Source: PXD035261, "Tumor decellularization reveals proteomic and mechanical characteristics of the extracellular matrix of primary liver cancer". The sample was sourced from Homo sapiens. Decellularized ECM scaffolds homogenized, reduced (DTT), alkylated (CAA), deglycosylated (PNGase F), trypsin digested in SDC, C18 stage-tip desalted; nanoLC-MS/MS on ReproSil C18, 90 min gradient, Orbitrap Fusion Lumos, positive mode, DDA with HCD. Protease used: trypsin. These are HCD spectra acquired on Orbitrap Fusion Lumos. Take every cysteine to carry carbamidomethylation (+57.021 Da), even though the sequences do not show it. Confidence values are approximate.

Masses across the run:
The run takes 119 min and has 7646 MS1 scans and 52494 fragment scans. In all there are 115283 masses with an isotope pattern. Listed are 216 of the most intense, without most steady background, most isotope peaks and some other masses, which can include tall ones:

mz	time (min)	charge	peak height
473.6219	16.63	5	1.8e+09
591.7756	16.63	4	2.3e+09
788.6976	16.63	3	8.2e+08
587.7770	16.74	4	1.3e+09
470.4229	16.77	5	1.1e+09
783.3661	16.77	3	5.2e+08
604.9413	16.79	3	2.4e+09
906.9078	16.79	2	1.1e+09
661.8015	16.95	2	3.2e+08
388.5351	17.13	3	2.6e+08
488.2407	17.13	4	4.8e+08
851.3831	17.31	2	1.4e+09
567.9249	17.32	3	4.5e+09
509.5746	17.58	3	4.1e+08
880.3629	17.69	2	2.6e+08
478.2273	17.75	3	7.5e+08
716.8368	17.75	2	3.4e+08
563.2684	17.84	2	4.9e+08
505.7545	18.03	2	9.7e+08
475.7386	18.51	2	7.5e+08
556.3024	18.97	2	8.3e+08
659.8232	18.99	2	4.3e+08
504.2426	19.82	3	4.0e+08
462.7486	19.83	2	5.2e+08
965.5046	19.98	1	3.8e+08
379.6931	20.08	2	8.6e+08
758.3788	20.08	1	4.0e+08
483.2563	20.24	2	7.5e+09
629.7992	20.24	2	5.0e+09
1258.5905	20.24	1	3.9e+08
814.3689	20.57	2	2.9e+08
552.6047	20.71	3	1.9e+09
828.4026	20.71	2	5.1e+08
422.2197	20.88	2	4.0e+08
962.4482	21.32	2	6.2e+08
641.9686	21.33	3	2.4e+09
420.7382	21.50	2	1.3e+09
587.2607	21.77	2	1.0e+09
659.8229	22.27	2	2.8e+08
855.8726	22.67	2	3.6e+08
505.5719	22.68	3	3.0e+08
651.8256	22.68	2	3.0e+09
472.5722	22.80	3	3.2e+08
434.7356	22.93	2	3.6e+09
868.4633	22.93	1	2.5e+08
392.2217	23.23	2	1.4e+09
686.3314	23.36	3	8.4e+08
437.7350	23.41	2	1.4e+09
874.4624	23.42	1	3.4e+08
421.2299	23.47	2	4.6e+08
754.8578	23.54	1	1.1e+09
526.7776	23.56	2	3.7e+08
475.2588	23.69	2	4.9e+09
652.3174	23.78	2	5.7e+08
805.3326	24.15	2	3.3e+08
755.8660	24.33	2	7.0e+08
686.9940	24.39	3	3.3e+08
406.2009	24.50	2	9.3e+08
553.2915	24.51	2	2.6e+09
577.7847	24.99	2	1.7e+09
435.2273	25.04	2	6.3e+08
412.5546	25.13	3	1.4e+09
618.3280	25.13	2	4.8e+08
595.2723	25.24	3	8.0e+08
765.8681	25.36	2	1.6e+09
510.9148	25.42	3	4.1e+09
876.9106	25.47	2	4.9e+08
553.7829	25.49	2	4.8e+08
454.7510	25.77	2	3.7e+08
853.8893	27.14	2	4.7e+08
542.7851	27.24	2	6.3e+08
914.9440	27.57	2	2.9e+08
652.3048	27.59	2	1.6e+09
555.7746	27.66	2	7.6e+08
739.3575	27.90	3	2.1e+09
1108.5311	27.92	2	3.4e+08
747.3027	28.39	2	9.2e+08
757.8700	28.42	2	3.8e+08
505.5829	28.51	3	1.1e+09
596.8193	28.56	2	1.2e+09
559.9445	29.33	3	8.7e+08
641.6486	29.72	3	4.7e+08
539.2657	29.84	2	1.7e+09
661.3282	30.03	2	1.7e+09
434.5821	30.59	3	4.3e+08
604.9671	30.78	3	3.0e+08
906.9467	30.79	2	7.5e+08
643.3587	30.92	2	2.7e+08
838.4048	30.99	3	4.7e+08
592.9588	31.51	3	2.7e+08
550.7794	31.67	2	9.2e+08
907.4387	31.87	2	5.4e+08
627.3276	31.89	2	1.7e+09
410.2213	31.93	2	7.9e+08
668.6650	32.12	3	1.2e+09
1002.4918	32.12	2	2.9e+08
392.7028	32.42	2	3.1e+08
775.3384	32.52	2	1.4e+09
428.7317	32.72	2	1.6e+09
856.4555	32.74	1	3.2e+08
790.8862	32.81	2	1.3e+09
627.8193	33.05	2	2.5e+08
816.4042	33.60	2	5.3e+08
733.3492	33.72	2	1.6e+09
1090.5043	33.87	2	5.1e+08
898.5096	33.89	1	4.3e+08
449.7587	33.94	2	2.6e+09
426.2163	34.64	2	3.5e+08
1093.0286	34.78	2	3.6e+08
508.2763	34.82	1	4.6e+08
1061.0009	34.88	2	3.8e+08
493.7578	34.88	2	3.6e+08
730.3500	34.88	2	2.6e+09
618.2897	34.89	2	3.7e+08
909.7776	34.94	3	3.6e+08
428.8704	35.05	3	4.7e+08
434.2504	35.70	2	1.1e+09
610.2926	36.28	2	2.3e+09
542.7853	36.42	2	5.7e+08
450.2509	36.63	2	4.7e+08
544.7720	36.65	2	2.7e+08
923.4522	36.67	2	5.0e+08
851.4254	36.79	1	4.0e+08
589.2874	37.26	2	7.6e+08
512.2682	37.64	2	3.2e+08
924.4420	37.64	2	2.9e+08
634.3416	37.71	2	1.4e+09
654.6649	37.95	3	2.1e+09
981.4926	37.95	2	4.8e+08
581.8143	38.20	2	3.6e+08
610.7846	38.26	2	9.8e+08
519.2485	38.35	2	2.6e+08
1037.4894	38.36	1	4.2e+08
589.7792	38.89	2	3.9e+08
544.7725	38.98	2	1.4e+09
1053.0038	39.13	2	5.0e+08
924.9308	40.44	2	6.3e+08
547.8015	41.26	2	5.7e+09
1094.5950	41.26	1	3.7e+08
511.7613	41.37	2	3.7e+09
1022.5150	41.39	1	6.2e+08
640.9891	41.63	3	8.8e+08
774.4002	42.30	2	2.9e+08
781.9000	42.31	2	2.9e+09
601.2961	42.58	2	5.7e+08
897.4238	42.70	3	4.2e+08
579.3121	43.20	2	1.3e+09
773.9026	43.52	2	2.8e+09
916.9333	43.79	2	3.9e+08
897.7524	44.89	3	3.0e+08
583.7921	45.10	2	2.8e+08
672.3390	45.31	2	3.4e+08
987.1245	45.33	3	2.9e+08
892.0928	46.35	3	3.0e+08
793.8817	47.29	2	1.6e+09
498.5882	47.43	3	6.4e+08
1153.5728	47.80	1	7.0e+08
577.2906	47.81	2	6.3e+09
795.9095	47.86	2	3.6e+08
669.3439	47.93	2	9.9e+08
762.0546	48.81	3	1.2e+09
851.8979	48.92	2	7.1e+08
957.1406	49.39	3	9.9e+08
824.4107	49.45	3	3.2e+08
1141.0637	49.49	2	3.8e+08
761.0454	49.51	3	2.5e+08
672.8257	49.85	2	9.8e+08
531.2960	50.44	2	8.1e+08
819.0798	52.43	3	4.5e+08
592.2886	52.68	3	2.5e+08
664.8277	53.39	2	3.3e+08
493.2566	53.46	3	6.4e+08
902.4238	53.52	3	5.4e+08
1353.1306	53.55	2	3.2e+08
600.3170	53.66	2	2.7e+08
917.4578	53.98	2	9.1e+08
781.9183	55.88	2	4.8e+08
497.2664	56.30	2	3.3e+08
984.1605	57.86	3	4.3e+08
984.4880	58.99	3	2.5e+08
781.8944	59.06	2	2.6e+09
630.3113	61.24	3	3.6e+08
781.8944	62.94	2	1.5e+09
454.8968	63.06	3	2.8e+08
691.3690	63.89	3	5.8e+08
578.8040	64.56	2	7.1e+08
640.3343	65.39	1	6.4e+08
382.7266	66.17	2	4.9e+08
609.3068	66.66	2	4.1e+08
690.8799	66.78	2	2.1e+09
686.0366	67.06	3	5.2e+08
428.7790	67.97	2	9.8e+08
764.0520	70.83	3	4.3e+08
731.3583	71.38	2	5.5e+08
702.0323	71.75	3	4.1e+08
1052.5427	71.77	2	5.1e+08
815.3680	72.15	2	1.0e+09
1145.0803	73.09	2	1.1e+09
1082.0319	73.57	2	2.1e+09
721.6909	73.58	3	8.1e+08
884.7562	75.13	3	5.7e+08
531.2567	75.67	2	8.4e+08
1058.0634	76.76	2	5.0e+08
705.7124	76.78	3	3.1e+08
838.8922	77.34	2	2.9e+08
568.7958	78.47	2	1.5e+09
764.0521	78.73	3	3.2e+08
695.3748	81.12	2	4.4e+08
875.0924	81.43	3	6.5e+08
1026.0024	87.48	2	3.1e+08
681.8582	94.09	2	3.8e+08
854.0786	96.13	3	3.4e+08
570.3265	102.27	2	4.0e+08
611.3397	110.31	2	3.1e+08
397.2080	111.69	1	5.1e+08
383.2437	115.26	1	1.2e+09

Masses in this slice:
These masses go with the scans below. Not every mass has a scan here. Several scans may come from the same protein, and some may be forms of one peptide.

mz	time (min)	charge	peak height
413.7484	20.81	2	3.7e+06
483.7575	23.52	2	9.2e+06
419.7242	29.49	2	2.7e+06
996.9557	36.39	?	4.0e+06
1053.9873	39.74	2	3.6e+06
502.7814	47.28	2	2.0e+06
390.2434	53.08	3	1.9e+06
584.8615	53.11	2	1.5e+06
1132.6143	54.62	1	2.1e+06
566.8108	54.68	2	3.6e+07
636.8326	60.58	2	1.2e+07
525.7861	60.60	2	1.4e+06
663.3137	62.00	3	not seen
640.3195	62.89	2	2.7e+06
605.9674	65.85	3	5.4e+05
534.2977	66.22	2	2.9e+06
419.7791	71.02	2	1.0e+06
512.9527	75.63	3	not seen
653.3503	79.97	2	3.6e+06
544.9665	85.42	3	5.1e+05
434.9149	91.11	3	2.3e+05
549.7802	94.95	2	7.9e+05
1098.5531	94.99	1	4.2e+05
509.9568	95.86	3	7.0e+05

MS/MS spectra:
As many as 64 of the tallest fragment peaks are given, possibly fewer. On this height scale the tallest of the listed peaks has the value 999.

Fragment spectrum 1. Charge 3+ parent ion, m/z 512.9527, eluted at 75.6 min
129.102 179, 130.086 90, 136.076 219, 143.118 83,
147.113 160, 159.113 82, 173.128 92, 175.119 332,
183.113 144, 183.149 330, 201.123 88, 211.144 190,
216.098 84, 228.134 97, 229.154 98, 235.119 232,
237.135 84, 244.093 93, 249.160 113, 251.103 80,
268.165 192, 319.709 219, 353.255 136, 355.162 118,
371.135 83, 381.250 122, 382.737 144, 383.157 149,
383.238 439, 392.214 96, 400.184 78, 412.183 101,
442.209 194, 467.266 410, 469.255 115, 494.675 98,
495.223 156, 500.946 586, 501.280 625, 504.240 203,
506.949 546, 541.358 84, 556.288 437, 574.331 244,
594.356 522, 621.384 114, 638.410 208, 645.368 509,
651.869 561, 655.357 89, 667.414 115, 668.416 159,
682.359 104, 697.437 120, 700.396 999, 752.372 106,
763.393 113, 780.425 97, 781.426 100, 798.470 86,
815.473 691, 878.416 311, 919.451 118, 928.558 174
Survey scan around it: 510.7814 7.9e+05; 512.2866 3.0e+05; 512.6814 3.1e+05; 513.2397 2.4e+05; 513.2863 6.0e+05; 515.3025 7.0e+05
Top hit: HPDAALFFPPLRR 0.99
Protein: Matrix metalloproteinase-28 (MMP28, Q9H239)
Peak annotations: 175.119 is y1; 235.119 is b2; 319.709 is y5++; 355.162 is internal PDAA; 467.266 is y12+++; 506.949 is precursor-H2O+++; 541.358 is y4; 594.356 is y10++; 621.384 is y5-NH3; 638.410 is y5; 651.869 is y11++; 700.396 is y12++; 752.372 is b7

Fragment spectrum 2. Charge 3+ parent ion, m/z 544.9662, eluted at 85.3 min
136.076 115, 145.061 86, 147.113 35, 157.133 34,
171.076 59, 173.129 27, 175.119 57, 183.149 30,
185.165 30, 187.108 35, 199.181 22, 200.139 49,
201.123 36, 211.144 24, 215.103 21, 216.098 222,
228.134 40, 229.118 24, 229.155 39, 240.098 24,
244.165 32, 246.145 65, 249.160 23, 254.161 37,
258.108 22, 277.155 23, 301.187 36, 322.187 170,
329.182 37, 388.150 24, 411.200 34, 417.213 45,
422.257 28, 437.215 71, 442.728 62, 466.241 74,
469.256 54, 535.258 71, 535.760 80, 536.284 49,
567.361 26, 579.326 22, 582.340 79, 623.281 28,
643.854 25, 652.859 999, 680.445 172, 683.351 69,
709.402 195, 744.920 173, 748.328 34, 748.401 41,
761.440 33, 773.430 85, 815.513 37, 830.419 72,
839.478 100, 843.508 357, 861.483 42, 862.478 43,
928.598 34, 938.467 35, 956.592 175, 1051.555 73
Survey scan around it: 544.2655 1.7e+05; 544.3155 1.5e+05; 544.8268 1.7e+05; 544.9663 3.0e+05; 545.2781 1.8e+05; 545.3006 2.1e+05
Top hit: SGALPRPDGSIIFFR 0.99
Protein: Matrix metalloproteinase-28 (MMP28, Q9H239)
Peak annotations: 145.061 is b2; 173.129 is internal SI-CO; 175.119 is y1; 183.149 is internal LP-CO; 201.123 is internal SI; 211.144 is internal LP; 216.098 is b3; 254.161 is internal PR; 301.187 is a4; 322.187 is y2; 329.182 is b4; 417.213 is b9-H2O++; 466.241 is internal PRPD; 469.256 is y3; 582.340 is b6; 643.854 is y11-H2O++; 652.859 is y11++; 709.402 is y12++; 744.920 is y13++; 773.430 is y14++; 839.478 is y7; 938.467 is b10; 1051.555 is b11

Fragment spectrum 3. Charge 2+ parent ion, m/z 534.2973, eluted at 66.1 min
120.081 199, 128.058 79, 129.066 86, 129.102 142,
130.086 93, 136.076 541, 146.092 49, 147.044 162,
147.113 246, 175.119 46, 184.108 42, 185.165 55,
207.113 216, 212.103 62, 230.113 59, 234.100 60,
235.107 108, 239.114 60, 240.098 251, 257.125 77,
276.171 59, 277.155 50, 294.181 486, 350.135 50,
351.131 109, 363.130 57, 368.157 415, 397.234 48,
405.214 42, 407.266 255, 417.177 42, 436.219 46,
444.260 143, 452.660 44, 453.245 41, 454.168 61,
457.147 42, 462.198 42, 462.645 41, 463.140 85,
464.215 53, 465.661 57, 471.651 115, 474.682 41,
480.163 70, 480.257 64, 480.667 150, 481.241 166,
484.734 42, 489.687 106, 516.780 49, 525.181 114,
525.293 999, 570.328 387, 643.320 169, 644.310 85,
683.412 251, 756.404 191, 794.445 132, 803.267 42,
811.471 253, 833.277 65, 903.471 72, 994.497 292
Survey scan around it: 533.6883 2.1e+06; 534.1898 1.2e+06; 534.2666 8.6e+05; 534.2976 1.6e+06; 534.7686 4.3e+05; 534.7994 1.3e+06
Top hit: QQQLYIFK 0.99
Protein: Matrix metalloproteinase-28 (MMP28, Q9H239)
Peak annotations: 120.081 is Imm-F; 129.102 is y1-H2O; 130.086 is y1-NH3; 136.076 is Imm-Y; 147.113 is y1; 239.114 is b2-H2O; 240.098 is b2-NH3; 257.125 is b2; 276.171 is y2-H2O; 277.155 is y2-NH3; 294.181 is y2; 368.157 is b3-NH3; 405.214 is internal QLY; 407.266 is y3; 480.257 is b4-H2O; 481.241 is b4-NH3; 525.293 is precursor-H2O++; 570.328 is y4; 643.320 is b5-H2O; 644.310 is b5-NH3; 683.412 is y5; 756.404 is b6-H2O; 794.445 is y6-NH3; 811.471 is y6; 903.471 is b7-H2O

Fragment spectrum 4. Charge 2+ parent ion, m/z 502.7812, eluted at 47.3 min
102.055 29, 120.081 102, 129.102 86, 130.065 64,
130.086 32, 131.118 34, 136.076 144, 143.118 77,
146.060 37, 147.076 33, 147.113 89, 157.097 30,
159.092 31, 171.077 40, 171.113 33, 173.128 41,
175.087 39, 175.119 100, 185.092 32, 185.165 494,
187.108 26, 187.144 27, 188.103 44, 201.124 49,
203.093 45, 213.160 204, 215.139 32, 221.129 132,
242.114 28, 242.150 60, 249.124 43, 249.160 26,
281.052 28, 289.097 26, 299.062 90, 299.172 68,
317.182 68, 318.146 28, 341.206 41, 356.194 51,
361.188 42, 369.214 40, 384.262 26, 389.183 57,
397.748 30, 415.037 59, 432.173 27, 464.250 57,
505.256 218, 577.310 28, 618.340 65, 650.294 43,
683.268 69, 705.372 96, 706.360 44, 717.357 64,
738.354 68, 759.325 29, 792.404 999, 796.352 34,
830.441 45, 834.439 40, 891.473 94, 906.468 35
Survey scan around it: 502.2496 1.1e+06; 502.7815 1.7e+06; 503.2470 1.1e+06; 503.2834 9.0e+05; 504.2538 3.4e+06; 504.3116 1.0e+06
Top hit: IVSSIGLCR 0.99
Protein: Nephronectin (NPNT, Q6UXI9)
Peak annotations: 143.118 is internal IG-CO; 171.113 is internal IG; 173.128 is internal SI-CO; 175.119 is y1; 185.165 is a2; 187.108 is internal VS; 201.124 is internal SI; 213.160 is b2; 369.214 is b4-H2O; 505.256 is y4; 618.340 is y5; 705.372 is y6; 792.404 is y7; 830.441 is b8; 891.473 is y8

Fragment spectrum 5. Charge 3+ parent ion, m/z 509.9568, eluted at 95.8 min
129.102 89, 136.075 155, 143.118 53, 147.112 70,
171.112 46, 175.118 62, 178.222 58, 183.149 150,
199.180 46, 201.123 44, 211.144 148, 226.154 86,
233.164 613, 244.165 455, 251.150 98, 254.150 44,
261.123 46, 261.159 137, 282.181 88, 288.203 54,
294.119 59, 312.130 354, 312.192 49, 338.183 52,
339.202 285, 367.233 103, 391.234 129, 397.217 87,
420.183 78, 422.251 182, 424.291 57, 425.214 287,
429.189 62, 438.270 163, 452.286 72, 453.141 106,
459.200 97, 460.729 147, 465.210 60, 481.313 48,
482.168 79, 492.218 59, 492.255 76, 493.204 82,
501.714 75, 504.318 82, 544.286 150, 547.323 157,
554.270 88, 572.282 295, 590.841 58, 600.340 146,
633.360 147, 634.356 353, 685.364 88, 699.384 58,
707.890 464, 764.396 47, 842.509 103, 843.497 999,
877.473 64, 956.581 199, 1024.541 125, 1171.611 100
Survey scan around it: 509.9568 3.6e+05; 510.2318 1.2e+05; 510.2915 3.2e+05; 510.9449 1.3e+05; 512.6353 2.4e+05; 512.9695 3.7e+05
Top hit: LFSSHLPIQ(deam)LFPK 0.99
Protein: Sulfotransferase 2A1 (SULT2A1, Q06520)
Peak annotations: 129.102 is y1-H2O; 147.112 is y1; 183.149 is internal LP-CO; 211.144 is internal LP; 226.154 is y2-H2O; 233.164 is a2; 244.165 is y2; 251.150 is internal HL; 261.159 is b2; 294.119 is internal SSH-H2O; 312.130 is internal SSH; 338.183 is internal SHL; 391.234 is y3; 422.251 is y7++; 425.214 is internal SSHL; 459.200 is internal FSSH; 504.318 is y4; 544.286 is a5; 547.323 is y9++; 554.270 is b5-H2O; 572.282 is b5; 590.841 is y10++; 600.340 is internal PIQ(deam)LF; 633.360 is y5; 634.356 is y11++; 685.364 is b6; 707.890 is y12++; 843.497 is y7; 956.581 is y8; 1024.541 is b9

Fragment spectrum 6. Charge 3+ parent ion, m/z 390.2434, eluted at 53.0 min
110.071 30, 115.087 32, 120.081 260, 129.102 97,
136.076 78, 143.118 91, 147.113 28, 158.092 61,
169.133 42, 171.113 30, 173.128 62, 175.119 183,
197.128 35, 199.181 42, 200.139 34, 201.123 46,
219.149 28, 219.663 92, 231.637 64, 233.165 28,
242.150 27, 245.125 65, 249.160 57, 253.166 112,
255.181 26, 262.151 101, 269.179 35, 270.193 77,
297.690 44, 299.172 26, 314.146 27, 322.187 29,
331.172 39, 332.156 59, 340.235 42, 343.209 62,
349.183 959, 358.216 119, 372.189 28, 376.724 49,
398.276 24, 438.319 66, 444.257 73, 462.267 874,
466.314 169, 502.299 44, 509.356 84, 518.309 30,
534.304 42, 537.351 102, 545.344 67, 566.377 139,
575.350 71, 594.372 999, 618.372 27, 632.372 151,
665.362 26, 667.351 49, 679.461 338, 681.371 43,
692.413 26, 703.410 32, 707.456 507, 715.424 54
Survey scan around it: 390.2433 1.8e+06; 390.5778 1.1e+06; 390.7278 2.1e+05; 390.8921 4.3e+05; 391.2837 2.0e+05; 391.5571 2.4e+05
Top hit: LRPVAGLLSSR 0.99
Protein: Phenylalanine-4-hydroxylase (PAH, P00439)
Peak annotations: 143.118 is internal VA-CO; 158.092 is y1-NH3; 169.133 is internal PV-CO; 171.113 is internal VA; 173.128 is internal LS-CO; 175.119 is y1; 197.128 is internal PV; 201.123 is internal LS; 231.637 is y4++; 242.150 is internal AGL; 245.125 is y2-NH3; 253.166 is b2-NH3; 262.151 is y2; 269.179 is b5++; 270.193 is b2; 297.690 is b6++; 331.172 is y3-H2O; 332.156 is y3-NH3; 349.183 is y3; 438.319 is a4; 444.257 is y4-H2O; 462.267 is y4; 466.314 is b4; 509.356 is a5; 537.351 is b5; 566.377 is a6; 575.350 is y5; 594.372 is b6; 632.372 is y6; 679.461 is a7; 703.410 is y7; 707.456 is b7

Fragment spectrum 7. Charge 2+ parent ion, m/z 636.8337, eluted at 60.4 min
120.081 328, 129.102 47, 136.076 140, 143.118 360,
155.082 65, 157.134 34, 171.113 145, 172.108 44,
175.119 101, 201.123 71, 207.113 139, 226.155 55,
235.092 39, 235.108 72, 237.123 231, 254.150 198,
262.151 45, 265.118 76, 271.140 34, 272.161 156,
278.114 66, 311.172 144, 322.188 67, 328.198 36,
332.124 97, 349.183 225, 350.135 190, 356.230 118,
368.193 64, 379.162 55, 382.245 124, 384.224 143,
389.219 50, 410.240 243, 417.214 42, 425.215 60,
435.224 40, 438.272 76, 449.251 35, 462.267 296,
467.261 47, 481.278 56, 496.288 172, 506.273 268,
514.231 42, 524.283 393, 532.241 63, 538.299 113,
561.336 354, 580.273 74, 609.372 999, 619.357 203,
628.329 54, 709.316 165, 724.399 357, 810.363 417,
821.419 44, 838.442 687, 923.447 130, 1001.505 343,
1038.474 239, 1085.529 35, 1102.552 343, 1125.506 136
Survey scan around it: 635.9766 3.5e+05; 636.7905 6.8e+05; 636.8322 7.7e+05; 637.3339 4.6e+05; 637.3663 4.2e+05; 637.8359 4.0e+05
Top hit: GITYNYVISSR 0.99
Protein: Deoxyribonuclease gamma (DNASE1L3, Q13609)
Peak annotations: 136.076 is Imm-Y; 143.118 is a2; 171.113 is b2; 175.119 is y1; 254.150 is b3-H2O; 262.151 is y2; 272.161 is b3; 349.183 is y3; 379.162 is internal TYN; 417.214 is b4-H2O; 435.224 is b4; 462.267 is y4; 532.241 is b5-NH3; 561.336 is y5; 724.399 is y6; 821.419 is y7-NH3; 838.442 is y7; 1001.505 is y8; 1085.529 is y9-NH3; 1102.552 is y9

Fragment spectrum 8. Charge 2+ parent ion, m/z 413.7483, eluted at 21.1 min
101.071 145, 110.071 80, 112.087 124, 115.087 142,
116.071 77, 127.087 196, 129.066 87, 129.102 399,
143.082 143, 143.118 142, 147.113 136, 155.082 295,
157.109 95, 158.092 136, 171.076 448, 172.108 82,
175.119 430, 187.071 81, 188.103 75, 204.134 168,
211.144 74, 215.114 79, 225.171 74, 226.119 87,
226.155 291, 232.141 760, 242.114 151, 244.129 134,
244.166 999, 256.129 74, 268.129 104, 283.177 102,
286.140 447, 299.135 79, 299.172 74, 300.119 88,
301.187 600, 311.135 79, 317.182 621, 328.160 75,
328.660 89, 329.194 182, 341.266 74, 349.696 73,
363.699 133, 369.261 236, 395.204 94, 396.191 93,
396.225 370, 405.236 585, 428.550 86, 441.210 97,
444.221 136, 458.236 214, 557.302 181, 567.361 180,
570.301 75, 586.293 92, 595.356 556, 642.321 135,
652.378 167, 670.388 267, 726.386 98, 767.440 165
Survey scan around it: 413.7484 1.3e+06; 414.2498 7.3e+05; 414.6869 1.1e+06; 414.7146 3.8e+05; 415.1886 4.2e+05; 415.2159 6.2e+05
Top hit: RLLDGPR 0.95
Protein: Proline-rich transmembrane protein 3 (PRRT3, Q5FWE3)
Peak annotations: 112.087 is Imm-R-NH3; 157.109 is y1-H2O; 158.092 is y1-NH3; 175.119 is y1; 329.194 is y3; 405.236 is precursor-NH3++; 444.221 is y4; 557.302 is y5; 652.378 is b6; 670.388 is y6

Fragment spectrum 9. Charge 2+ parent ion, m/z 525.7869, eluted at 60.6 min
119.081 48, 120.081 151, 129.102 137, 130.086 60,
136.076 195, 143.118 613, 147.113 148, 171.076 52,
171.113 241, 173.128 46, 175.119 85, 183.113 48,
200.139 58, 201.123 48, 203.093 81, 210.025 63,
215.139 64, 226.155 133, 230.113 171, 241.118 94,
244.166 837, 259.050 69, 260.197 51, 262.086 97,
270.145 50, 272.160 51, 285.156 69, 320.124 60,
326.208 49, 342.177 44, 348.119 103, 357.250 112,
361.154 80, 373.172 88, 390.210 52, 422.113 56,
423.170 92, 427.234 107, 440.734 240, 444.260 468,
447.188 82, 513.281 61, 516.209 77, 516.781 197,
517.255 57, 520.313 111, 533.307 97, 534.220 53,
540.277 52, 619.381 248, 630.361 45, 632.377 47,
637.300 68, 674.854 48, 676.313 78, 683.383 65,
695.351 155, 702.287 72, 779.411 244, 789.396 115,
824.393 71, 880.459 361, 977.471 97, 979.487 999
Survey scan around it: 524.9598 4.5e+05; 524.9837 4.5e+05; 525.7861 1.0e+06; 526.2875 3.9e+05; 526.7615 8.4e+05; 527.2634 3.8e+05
Top hit: GLTCVYIPK 0.99
Protein: Nephronectin (NPNT, Q6UXI9)
Peak annotations: 129.102 is y1-H2O; 130.086 is y1-NH3; 136.076 is Imm-Y; 143.118 is a2; 147.113 is y1; 171.113 is b2; 215.139 is internal LT; 226.155 is y2-H2O; 244.166 is y2; 262.086 is internal TC; 272.160 is b3; 357.250 is y3; 361.154 is internal TCV; 390.210 is y6++; 423.170 is internal CVY; 440.734 is y7++; 516.781 is precursor-H2O++; 520.313 is y4; 619.381 is y5; 676.313 is b6-H2O; 779.411 is y6; 789.396 is b7-H2O; 880.459 is y7

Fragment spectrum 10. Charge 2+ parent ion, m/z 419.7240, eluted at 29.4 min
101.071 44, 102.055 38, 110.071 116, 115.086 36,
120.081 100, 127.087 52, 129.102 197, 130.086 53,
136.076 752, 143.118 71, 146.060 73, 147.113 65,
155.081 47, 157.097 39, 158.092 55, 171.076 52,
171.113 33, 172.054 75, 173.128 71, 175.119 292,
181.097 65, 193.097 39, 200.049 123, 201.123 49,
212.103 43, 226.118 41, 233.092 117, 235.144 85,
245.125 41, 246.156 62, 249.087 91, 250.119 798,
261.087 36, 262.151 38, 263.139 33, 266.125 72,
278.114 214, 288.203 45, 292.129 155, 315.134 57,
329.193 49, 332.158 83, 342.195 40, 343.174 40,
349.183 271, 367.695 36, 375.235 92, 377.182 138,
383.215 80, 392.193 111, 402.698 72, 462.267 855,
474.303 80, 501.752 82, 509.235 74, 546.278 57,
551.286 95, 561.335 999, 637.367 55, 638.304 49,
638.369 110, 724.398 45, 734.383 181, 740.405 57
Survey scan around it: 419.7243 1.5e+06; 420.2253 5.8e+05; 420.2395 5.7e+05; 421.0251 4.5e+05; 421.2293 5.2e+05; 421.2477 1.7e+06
Compared with scan 7, the neutral mass is about 434.22 Da lighter. Recurring here: that scan's y1, y2, y3, y4, y5 and y6.
Top hit: NYVISSR 0.98
Protein: Deoxyribonuclease gamma (DNASE1L3, Q13609) (or a close relative)
Peak annotations: 136.076 is Imm-Y; 158.092 is y1-NH3; 173.128 is internal IS-CO; 175.119 is y1; 201.123 is internal IS; 235.144 is internal YV-CO; 245.125 is y2-NH3; 250.119 is a2; 261.087 is b2-NH3; 262.151 is y2; 263.139 is internal YV; 278.114 is b2; 332.158 is y3-NH3; 349.183 is y3; 377.182 is b3; 462.267 is y4; 561.335 is y5; 724.398 is y6

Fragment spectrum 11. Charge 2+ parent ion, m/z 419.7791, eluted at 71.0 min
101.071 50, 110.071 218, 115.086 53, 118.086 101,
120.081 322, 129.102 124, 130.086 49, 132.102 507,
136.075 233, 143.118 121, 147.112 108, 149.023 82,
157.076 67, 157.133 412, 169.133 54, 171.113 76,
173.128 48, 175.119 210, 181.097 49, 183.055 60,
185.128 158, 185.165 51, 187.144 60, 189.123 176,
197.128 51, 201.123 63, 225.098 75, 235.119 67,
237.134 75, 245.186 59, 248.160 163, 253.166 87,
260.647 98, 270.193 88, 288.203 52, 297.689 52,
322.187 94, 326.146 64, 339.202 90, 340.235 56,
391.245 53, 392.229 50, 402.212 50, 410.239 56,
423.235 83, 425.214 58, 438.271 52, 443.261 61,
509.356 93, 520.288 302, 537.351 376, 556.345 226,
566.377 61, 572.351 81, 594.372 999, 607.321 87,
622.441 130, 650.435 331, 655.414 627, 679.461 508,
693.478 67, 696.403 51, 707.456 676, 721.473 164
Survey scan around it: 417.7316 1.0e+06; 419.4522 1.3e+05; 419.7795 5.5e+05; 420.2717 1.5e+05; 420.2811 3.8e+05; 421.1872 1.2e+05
Against scan 6, this peptide measures about 330.16 Da lighter. The peaks in common include that scan's b2, b5, b6, b6++ and b7. Shifted by that mass: scan 6's y4 to 132.102 (y1 here), y5 to 245.186 (y2 here).
Top hit: LRPVAGLL 0.90
Protein: Phenylalanine-4-hydroxylase (PAH, P00439) (or a close relative)
Peak annotations: 132.102 is y1; 245.186 is y2; 253.166 is b2-NH3; 270.193 is b2; 297.689 is b6++; 438.271 is internal PVAGL; 509.356 is a5; 537.351 is b5; 566.377 is a6; 594.372 is b6; 679.461 is a7; 707.456 is b7

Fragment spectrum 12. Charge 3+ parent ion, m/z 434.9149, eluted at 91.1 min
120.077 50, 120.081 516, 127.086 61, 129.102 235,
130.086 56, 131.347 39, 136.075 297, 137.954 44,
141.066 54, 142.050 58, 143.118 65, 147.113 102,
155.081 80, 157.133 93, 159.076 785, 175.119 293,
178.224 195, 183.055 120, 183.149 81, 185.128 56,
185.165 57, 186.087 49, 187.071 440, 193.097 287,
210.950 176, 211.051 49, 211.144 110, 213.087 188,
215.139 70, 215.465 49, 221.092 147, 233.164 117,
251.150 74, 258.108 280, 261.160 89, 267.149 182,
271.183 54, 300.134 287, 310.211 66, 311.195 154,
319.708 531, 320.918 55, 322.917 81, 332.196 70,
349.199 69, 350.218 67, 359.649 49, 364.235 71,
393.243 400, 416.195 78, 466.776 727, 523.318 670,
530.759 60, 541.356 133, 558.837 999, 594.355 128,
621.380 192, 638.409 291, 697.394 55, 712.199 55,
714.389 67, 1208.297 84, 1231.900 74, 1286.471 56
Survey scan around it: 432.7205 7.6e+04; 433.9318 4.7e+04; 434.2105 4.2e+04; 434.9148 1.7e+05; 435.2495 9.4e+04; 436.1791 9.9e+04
Against scan 1, this peptide measures about 234.11 Da lighter. Recurring here: that scan's y1, y4, y5, y5++ and y10++.
Top hit: DAALFFPPLRR 0.99
Protein: Matrix metalloproteinase-28 (MMP28, Q9H239)
Peak annotations: 120.081 is Imm-F; 157.133 is internal AL-CO; 159.076 is a2; 175.119 is y1; 183.149 is internal PL-CO; 185.128 is internal AL; 187.071 is b2; 211.144 is internal PL; 233.164 is internal LF-CO; 258.108 is b3; 261.160 is internal LF; 271.183 is y4++; 311.195 is y5-NH3++; 319.708 is y5++; 332.196 is internal ALF; 393.243 is y6++; 466.776 is y7++; 523.318 is y8++; 541.356 is y4; 558.837 is y9++; 594.355 is y10++; 621.380 is y5-NH3; 638.409 is y5

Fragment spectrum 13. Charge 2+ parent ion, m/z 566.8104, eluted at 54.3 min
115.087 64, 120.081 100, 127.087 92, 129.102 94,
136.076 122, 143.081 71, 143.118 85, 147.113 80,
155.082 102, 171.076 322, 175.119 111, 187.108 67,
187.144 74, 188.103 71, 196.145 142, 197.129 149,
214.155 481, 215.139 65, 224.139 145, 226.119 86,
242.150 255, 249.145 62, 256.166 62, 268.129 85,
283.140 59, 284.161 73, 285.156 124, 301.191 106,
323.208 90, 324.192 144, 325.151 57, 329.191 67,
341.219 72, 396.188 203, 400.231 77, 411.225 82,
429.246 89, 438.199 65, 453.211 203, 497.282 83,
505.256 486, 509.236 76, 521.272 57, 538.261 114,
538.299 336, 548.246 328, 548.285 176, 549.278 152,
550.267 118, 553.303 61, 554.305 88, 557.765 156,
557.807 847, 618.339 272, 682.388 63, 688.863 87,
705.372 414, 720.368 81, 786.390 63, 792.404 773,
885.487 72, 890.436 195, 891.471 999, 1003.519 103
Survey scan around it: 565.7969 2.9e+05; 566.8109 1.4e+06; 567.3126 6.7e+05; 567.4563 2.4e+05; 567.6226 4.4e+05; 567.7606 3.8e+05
Against scan 4, the neutral mass is about 128.06 Da heavier. Shared peaks include scan 4's y1, y4, y5, y6, y7 and y8. Moved by the same mass: scan 4's b2 to 341.219 (b3 here).
Top hit: QIVSSIGLCR 0.99
Protein: Nephronectin (NPNT, Q6UXI9)
Peak annotations: 175.119 is y1; 187.108 is internal VS; 214.155 is a2; 224.139 is b2-H2O; 242.150 is b2; 323.208 is b3-H2O; 324.192 is b3-NH3; 341.219 is b3; 411.225 is b4-NH3; 505.256 is y4; 557.807 is precursor-H2O++; 618.339 is y5; 705.372 is y6; 792.404 is y7; 891.471 is y8

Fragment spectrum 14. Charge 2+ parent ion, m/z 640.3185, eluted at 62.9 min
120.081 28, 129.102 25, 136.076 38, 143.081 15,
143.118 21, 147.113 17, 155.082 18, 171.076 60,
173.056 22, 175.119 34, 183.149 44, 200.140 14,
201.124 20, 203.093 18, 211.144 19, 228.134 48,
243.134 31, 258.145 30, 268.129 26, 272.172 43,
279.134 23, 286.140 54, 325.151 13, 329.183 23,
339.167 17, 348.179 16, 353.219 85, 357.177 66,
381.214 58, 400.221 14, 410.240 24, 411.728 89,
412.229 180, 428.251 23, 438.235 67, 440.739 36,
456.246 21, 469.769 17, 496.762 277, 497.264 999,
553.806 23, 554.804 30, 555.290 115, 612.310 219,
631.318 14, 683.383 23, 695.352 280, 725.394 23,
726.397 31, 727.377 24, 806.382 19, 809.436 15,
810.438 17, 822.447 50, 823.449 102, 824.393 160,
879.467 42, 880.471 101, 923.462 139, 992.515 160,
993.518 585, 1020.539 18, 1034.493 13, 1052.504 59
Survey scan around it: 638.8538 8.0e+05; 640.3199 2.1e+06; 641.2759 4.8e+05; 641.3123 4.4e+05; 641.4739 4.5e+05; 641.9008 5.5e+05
Top hit: GGLQ(deam)VEPYYPR 0.99
Protein: Matrix metalloproteinase-28 (MMP28, Q9H239)
Peak annotations: 136.076 is Imm-Y; 175.119 is y1; 200.140 is a3; 228.134 is b3; 272.172 is y2; 329.183 is a4; 339.167 is b4-H2O; 348.179 is y5++; 357.177 is b4; 428.251 is a5; 438.235 is b5-H2O; 456.246 is b5; 631.318 is precursor-H2O++; 695.352 is y5; 806.382 is y6-H2O; 824.393 is y6; 923.462 is y7; 1034.493 is y8-H2O; 1052.504 is y8

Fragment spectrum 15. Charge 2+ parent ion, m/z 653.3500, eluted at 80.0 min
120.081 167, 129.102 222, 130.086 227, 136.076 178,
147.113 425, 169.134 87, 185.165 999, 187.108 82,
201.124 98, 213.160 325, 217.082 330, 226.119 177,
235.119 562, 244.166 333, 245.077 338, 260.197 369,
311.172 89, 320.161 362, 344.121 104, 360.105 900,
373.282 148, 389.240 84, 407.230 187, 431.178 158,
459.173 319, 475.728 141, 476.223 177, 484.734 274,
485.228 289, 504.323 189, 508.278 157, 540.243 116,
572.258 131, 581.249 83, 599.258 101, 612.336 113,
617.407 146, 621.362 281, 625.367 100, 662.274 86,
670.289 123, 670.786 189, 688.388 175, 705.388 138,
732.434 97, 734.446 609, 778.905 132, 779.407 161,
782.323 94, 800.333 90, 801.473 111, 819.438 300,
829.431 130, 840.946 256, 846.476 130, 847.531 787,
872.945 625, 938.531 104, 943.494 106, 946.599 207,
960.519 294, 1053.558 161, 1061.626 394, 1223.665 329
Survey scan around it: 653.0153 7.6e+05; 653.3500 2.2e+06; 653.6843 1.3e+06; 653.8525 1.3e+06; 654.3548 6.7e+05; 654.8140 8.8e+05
Top hit: DEDVIILTYPK 0.99
Protein: Sulfotransferase 2A1 (SULT2A1, Q06520)
Peak annotations: 129.102 is y1-H2O; 130.086 is y1-NH3; 136.076 is Imm-Y; 147.113 is y1; 217.082 is a2; 244.166 is y2; 245.077 is b2; 360.105 is b3; 407.230 is y3; 431.178 is a4; 459.173 is b4; 508.278 is y4; 572.258 is b5; 621.362 is y5; 734.446 is y6; 847.531 is y7; 946.599 is y8; 1061.626 is y9
Apparently also in the isolation window: VISTM(ox)SVGIDHLALDEIK, charge 3, m/z 653.02; its peaks: 213.160 is b2; 260.197 is y2; 389.240 is y3; 688.388 is y6; 801.473 is y7; 938.531 is y8; 1053.558 is y9; 1223.665 is y11

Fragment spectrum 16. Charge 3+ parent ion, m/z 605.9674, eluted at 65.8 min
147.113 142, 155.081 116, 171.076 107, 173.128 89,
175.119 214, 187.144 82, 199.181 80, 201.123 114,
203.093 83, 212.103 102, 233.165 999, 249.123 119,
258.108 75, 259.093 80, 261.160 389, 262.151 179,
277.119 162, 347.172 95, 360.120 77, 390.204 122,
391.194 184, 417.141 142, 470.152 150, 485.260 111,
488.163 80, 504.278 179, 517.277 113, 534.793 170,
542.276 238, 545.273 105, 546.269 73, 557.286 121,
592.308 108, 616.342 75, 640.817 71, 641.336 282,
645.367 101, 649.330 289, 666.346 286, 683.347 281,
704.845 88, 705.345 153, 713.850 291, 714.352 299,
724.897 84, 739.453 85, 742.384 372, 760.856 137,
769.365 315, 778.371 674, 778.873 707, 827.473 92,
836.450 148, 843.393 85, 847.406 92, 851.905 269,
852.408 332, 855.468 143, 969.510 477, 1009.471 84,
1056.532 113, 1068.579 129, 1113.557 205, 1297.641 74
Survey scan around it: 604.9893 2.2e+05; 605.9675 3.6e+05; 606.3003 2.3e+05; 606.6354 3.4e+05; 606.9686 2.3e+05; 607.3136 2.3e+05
Top hit: LFEENDVNLTHIESR 0.99
Protein: Phenylalanine-4-hydroxylase (PAH, P00439)
Peak annotations: 175.119 is y1; 233.165 is a2; 249.123 is internal FE-CO; 259.093 is internal EE; 261.160 is b2; 262.151 is y2; 277.119 is internal FE; 390.204 is b3; 391.194 is y3; 485.260 is y8++; 488.163 is internal EEND; 504.278 is y4; 534.793 is y9++; 592.308 is y10++; 640.817 is y11-NH3++; 641.336 is y5; 649.330 is y11++; 704.845 is b12-NH3++; 713.850 is y12++; 714.352 is y12++ iso1; 742.384 is y6; 769.365 is b13-NH3++; 778.371 is y13++; 778.873 is y13++ iso1; 843.393 is y14-NH3++; 851.905 is y14++; 852.408 is y14++ iso1; 855.468 is y7; 969.510 is y8; 1068.579 is y9; 1297.641 is y11

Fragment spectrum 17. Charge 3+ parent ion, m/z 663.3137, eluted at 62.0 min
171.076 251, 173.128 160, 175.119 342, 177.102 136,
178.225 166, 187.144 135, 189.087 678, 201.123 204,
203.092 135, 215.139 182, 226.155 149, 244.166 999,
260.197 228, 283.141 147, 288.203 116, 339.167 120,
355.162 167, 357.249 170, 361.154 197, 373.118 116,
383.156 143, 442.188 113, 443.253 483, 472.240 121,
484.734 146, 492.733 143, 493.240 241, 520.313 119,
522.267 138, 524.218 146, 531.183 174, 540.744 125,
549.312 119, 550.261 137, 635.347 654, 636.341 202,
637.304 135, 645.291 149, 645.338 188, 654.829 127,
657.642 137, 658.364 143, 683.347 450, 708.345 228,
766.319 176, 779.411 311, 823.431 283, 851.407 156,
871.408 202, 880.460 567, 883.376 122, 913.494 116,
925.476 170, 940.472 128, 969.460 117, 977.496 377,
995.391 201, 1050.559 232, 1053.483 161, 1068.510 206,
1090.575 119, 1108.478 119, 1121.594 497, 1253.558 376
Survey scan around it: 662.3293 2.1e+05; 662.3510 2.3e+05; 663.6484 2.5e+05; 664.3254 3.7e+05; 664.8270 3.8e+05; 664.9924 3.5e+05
Relative to scan 9, the neutral mass is about 937.36 Da heavier. The peaks in common include that scan's y2, y3, y4, y6 and y7. Moved by the same mass: scan 9's b2 to 1108.478 (b10 here).
Top hit: CKEGYQGDGLTCVYIPK 0.99
Protein: Nephronectin (NPNT, Q6UXI9)
Peak annotations: 226.155 is y2-H2O; 244.166 is y2; 357.249 is y3; 361.154 is internal TCV; 520.313 is y4; 524.218 is internal TCVY; 657.642 is precursor-NH3+++; 766.319 is b6; 779.411 is y6; 880.460 is y7; 995.391 is b9; 1050.559 is y9; 1108.478 is b10

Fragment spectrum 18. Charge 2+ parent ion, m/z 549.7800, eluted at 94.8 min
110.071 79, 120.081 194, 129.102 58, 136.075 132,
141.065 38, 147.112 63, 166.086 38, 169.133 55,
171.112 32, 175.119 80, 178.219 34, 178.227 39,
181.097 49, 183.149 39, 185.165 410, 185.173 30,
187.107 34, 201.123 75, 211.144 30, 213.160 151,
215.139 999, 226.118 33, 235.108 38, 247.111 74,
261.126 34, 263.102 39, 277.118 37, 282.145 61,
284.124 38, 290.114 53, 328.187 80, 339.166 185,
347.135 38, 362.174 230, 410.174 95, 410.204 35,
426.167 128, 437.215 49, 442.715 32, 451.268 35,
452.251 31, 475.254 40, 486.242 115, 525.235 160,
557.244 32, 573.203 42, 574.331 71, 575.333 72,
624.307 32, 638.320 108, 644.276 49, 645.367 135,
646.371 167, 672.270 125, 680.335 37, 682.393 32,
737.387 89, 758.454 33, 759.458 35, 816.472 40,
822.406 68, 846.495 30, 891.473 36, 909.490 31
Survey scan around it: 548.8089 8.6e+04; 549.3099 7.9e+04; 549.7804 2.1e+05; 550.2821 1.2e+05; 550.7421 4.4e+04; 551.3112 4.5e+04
Top hit: LVDFYVM(ox)PV 0.99
Protein: Carboxypeptidase B2 (CPB2, Q96IY4)
Peak annotations: 120.081 is Imm-F; 136.075 is Imm-Y; 185.165 is a2; 213.160 is b2; 215.139 is y2; 235.108 is internal DF-CO; 247.111 is internal VM(ox); 263.102 is internal DF; 328.187 is b3; 362.174 is y3; 410.174 is internal YVM(ox); 426.167 is internal DFY; 475.254 is b4; 525.235 is internal VDFY; 557.244 is internal FYVM(ox); 624.307 is y5; 638.320 is b5; 737.387 is b6; 822.406 is y7-CH4SO

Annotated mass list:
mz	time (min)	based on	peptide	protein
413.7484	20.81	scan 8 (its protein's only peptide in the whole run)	RLLDGPR	PRRT3 (rests on one peptide)
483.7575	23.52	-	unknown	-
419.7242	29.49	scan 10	NYVISSR	DNASE1L3 (or a close relative)
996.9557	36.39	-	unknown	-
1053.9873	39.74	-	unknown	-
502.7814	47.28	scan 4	IVSSIGLCR	NPNT
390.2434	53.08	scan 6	LRPVAGLLSSR	PAH
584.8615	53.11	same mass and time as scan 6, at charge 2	LRPVAGLLSSR	PAH
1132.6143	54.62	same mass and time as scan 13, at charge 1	QIVSSIGLCR	NPNT
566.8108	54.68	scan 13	QIVSSIGLCR	NPNT
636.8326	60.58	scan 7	GITYNYVISSR	DNASE1L3
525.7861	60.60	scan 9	GLTCVYIPK	NPNT
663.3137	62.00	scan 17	CKEGYQGDGLTCVYIPK	NPNT
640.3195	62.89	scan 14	GGLQ(deam)VEPYYPR	MMP28
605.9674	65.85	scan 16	LFEENDVNLTHIESR	PAH
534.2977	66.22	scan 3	QQQLYIFK	MMP28
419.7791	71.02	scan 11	LRPVAGLL	PAH (or a close relative)
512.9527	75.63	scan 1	HPDAALFFPPLRR	MMP28
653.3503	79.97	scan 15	DEDVIILTYPK	SULT2A1
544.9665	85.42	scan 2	SGALPRPDGSIIFFR	MMP28
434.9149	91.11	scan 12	DAALFFPPLRR	MMP28
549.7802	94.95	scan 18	LVDFYVM(ox)PV	CPB2
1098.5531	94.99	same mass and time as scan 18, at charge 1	LVDFYVM(ox)PV	CPB2
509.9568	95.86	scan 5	LFSSHLPIQ(deam)LFPK	SULT2A1

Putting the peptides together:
- Scans 1, 2, 3, 12 and 14: 5 peptides of Matrix metalloproteinase-28 (MMP28, Q9H239). These scans cover residues 336-343, 417-429, 444-454 and 467-481 of its 520 residues.
- Scans 4, 9, 13 and 17: 4 peptides of Nephronectin (NPNT, Q6UXI9). These scans cover residues 28-37 and 242-258 of its 565 residues.
- Scans 5 and 15: 2 peptides of Sulfotransferase 2A1 (SULT2A1, Q06520). These scans cover residues 34-44 and 95-107 of its 285 residues.
- Scans 6, 11 and 16: 3 peptides of Phenylalanine-4-hydroxylase (PAH, P00439). These scans cover residues 54-68 and 242-252 of its 452 residues. 1 of the peptides could also come from a close relative.
- Scans 7 and 10: 2 peptides of Deoxyribonuclease gamma (DNASE1L3, Q13609). These scans cover residues 82-92 of its 305 residues. 1 of the peptides could also come from a close relative.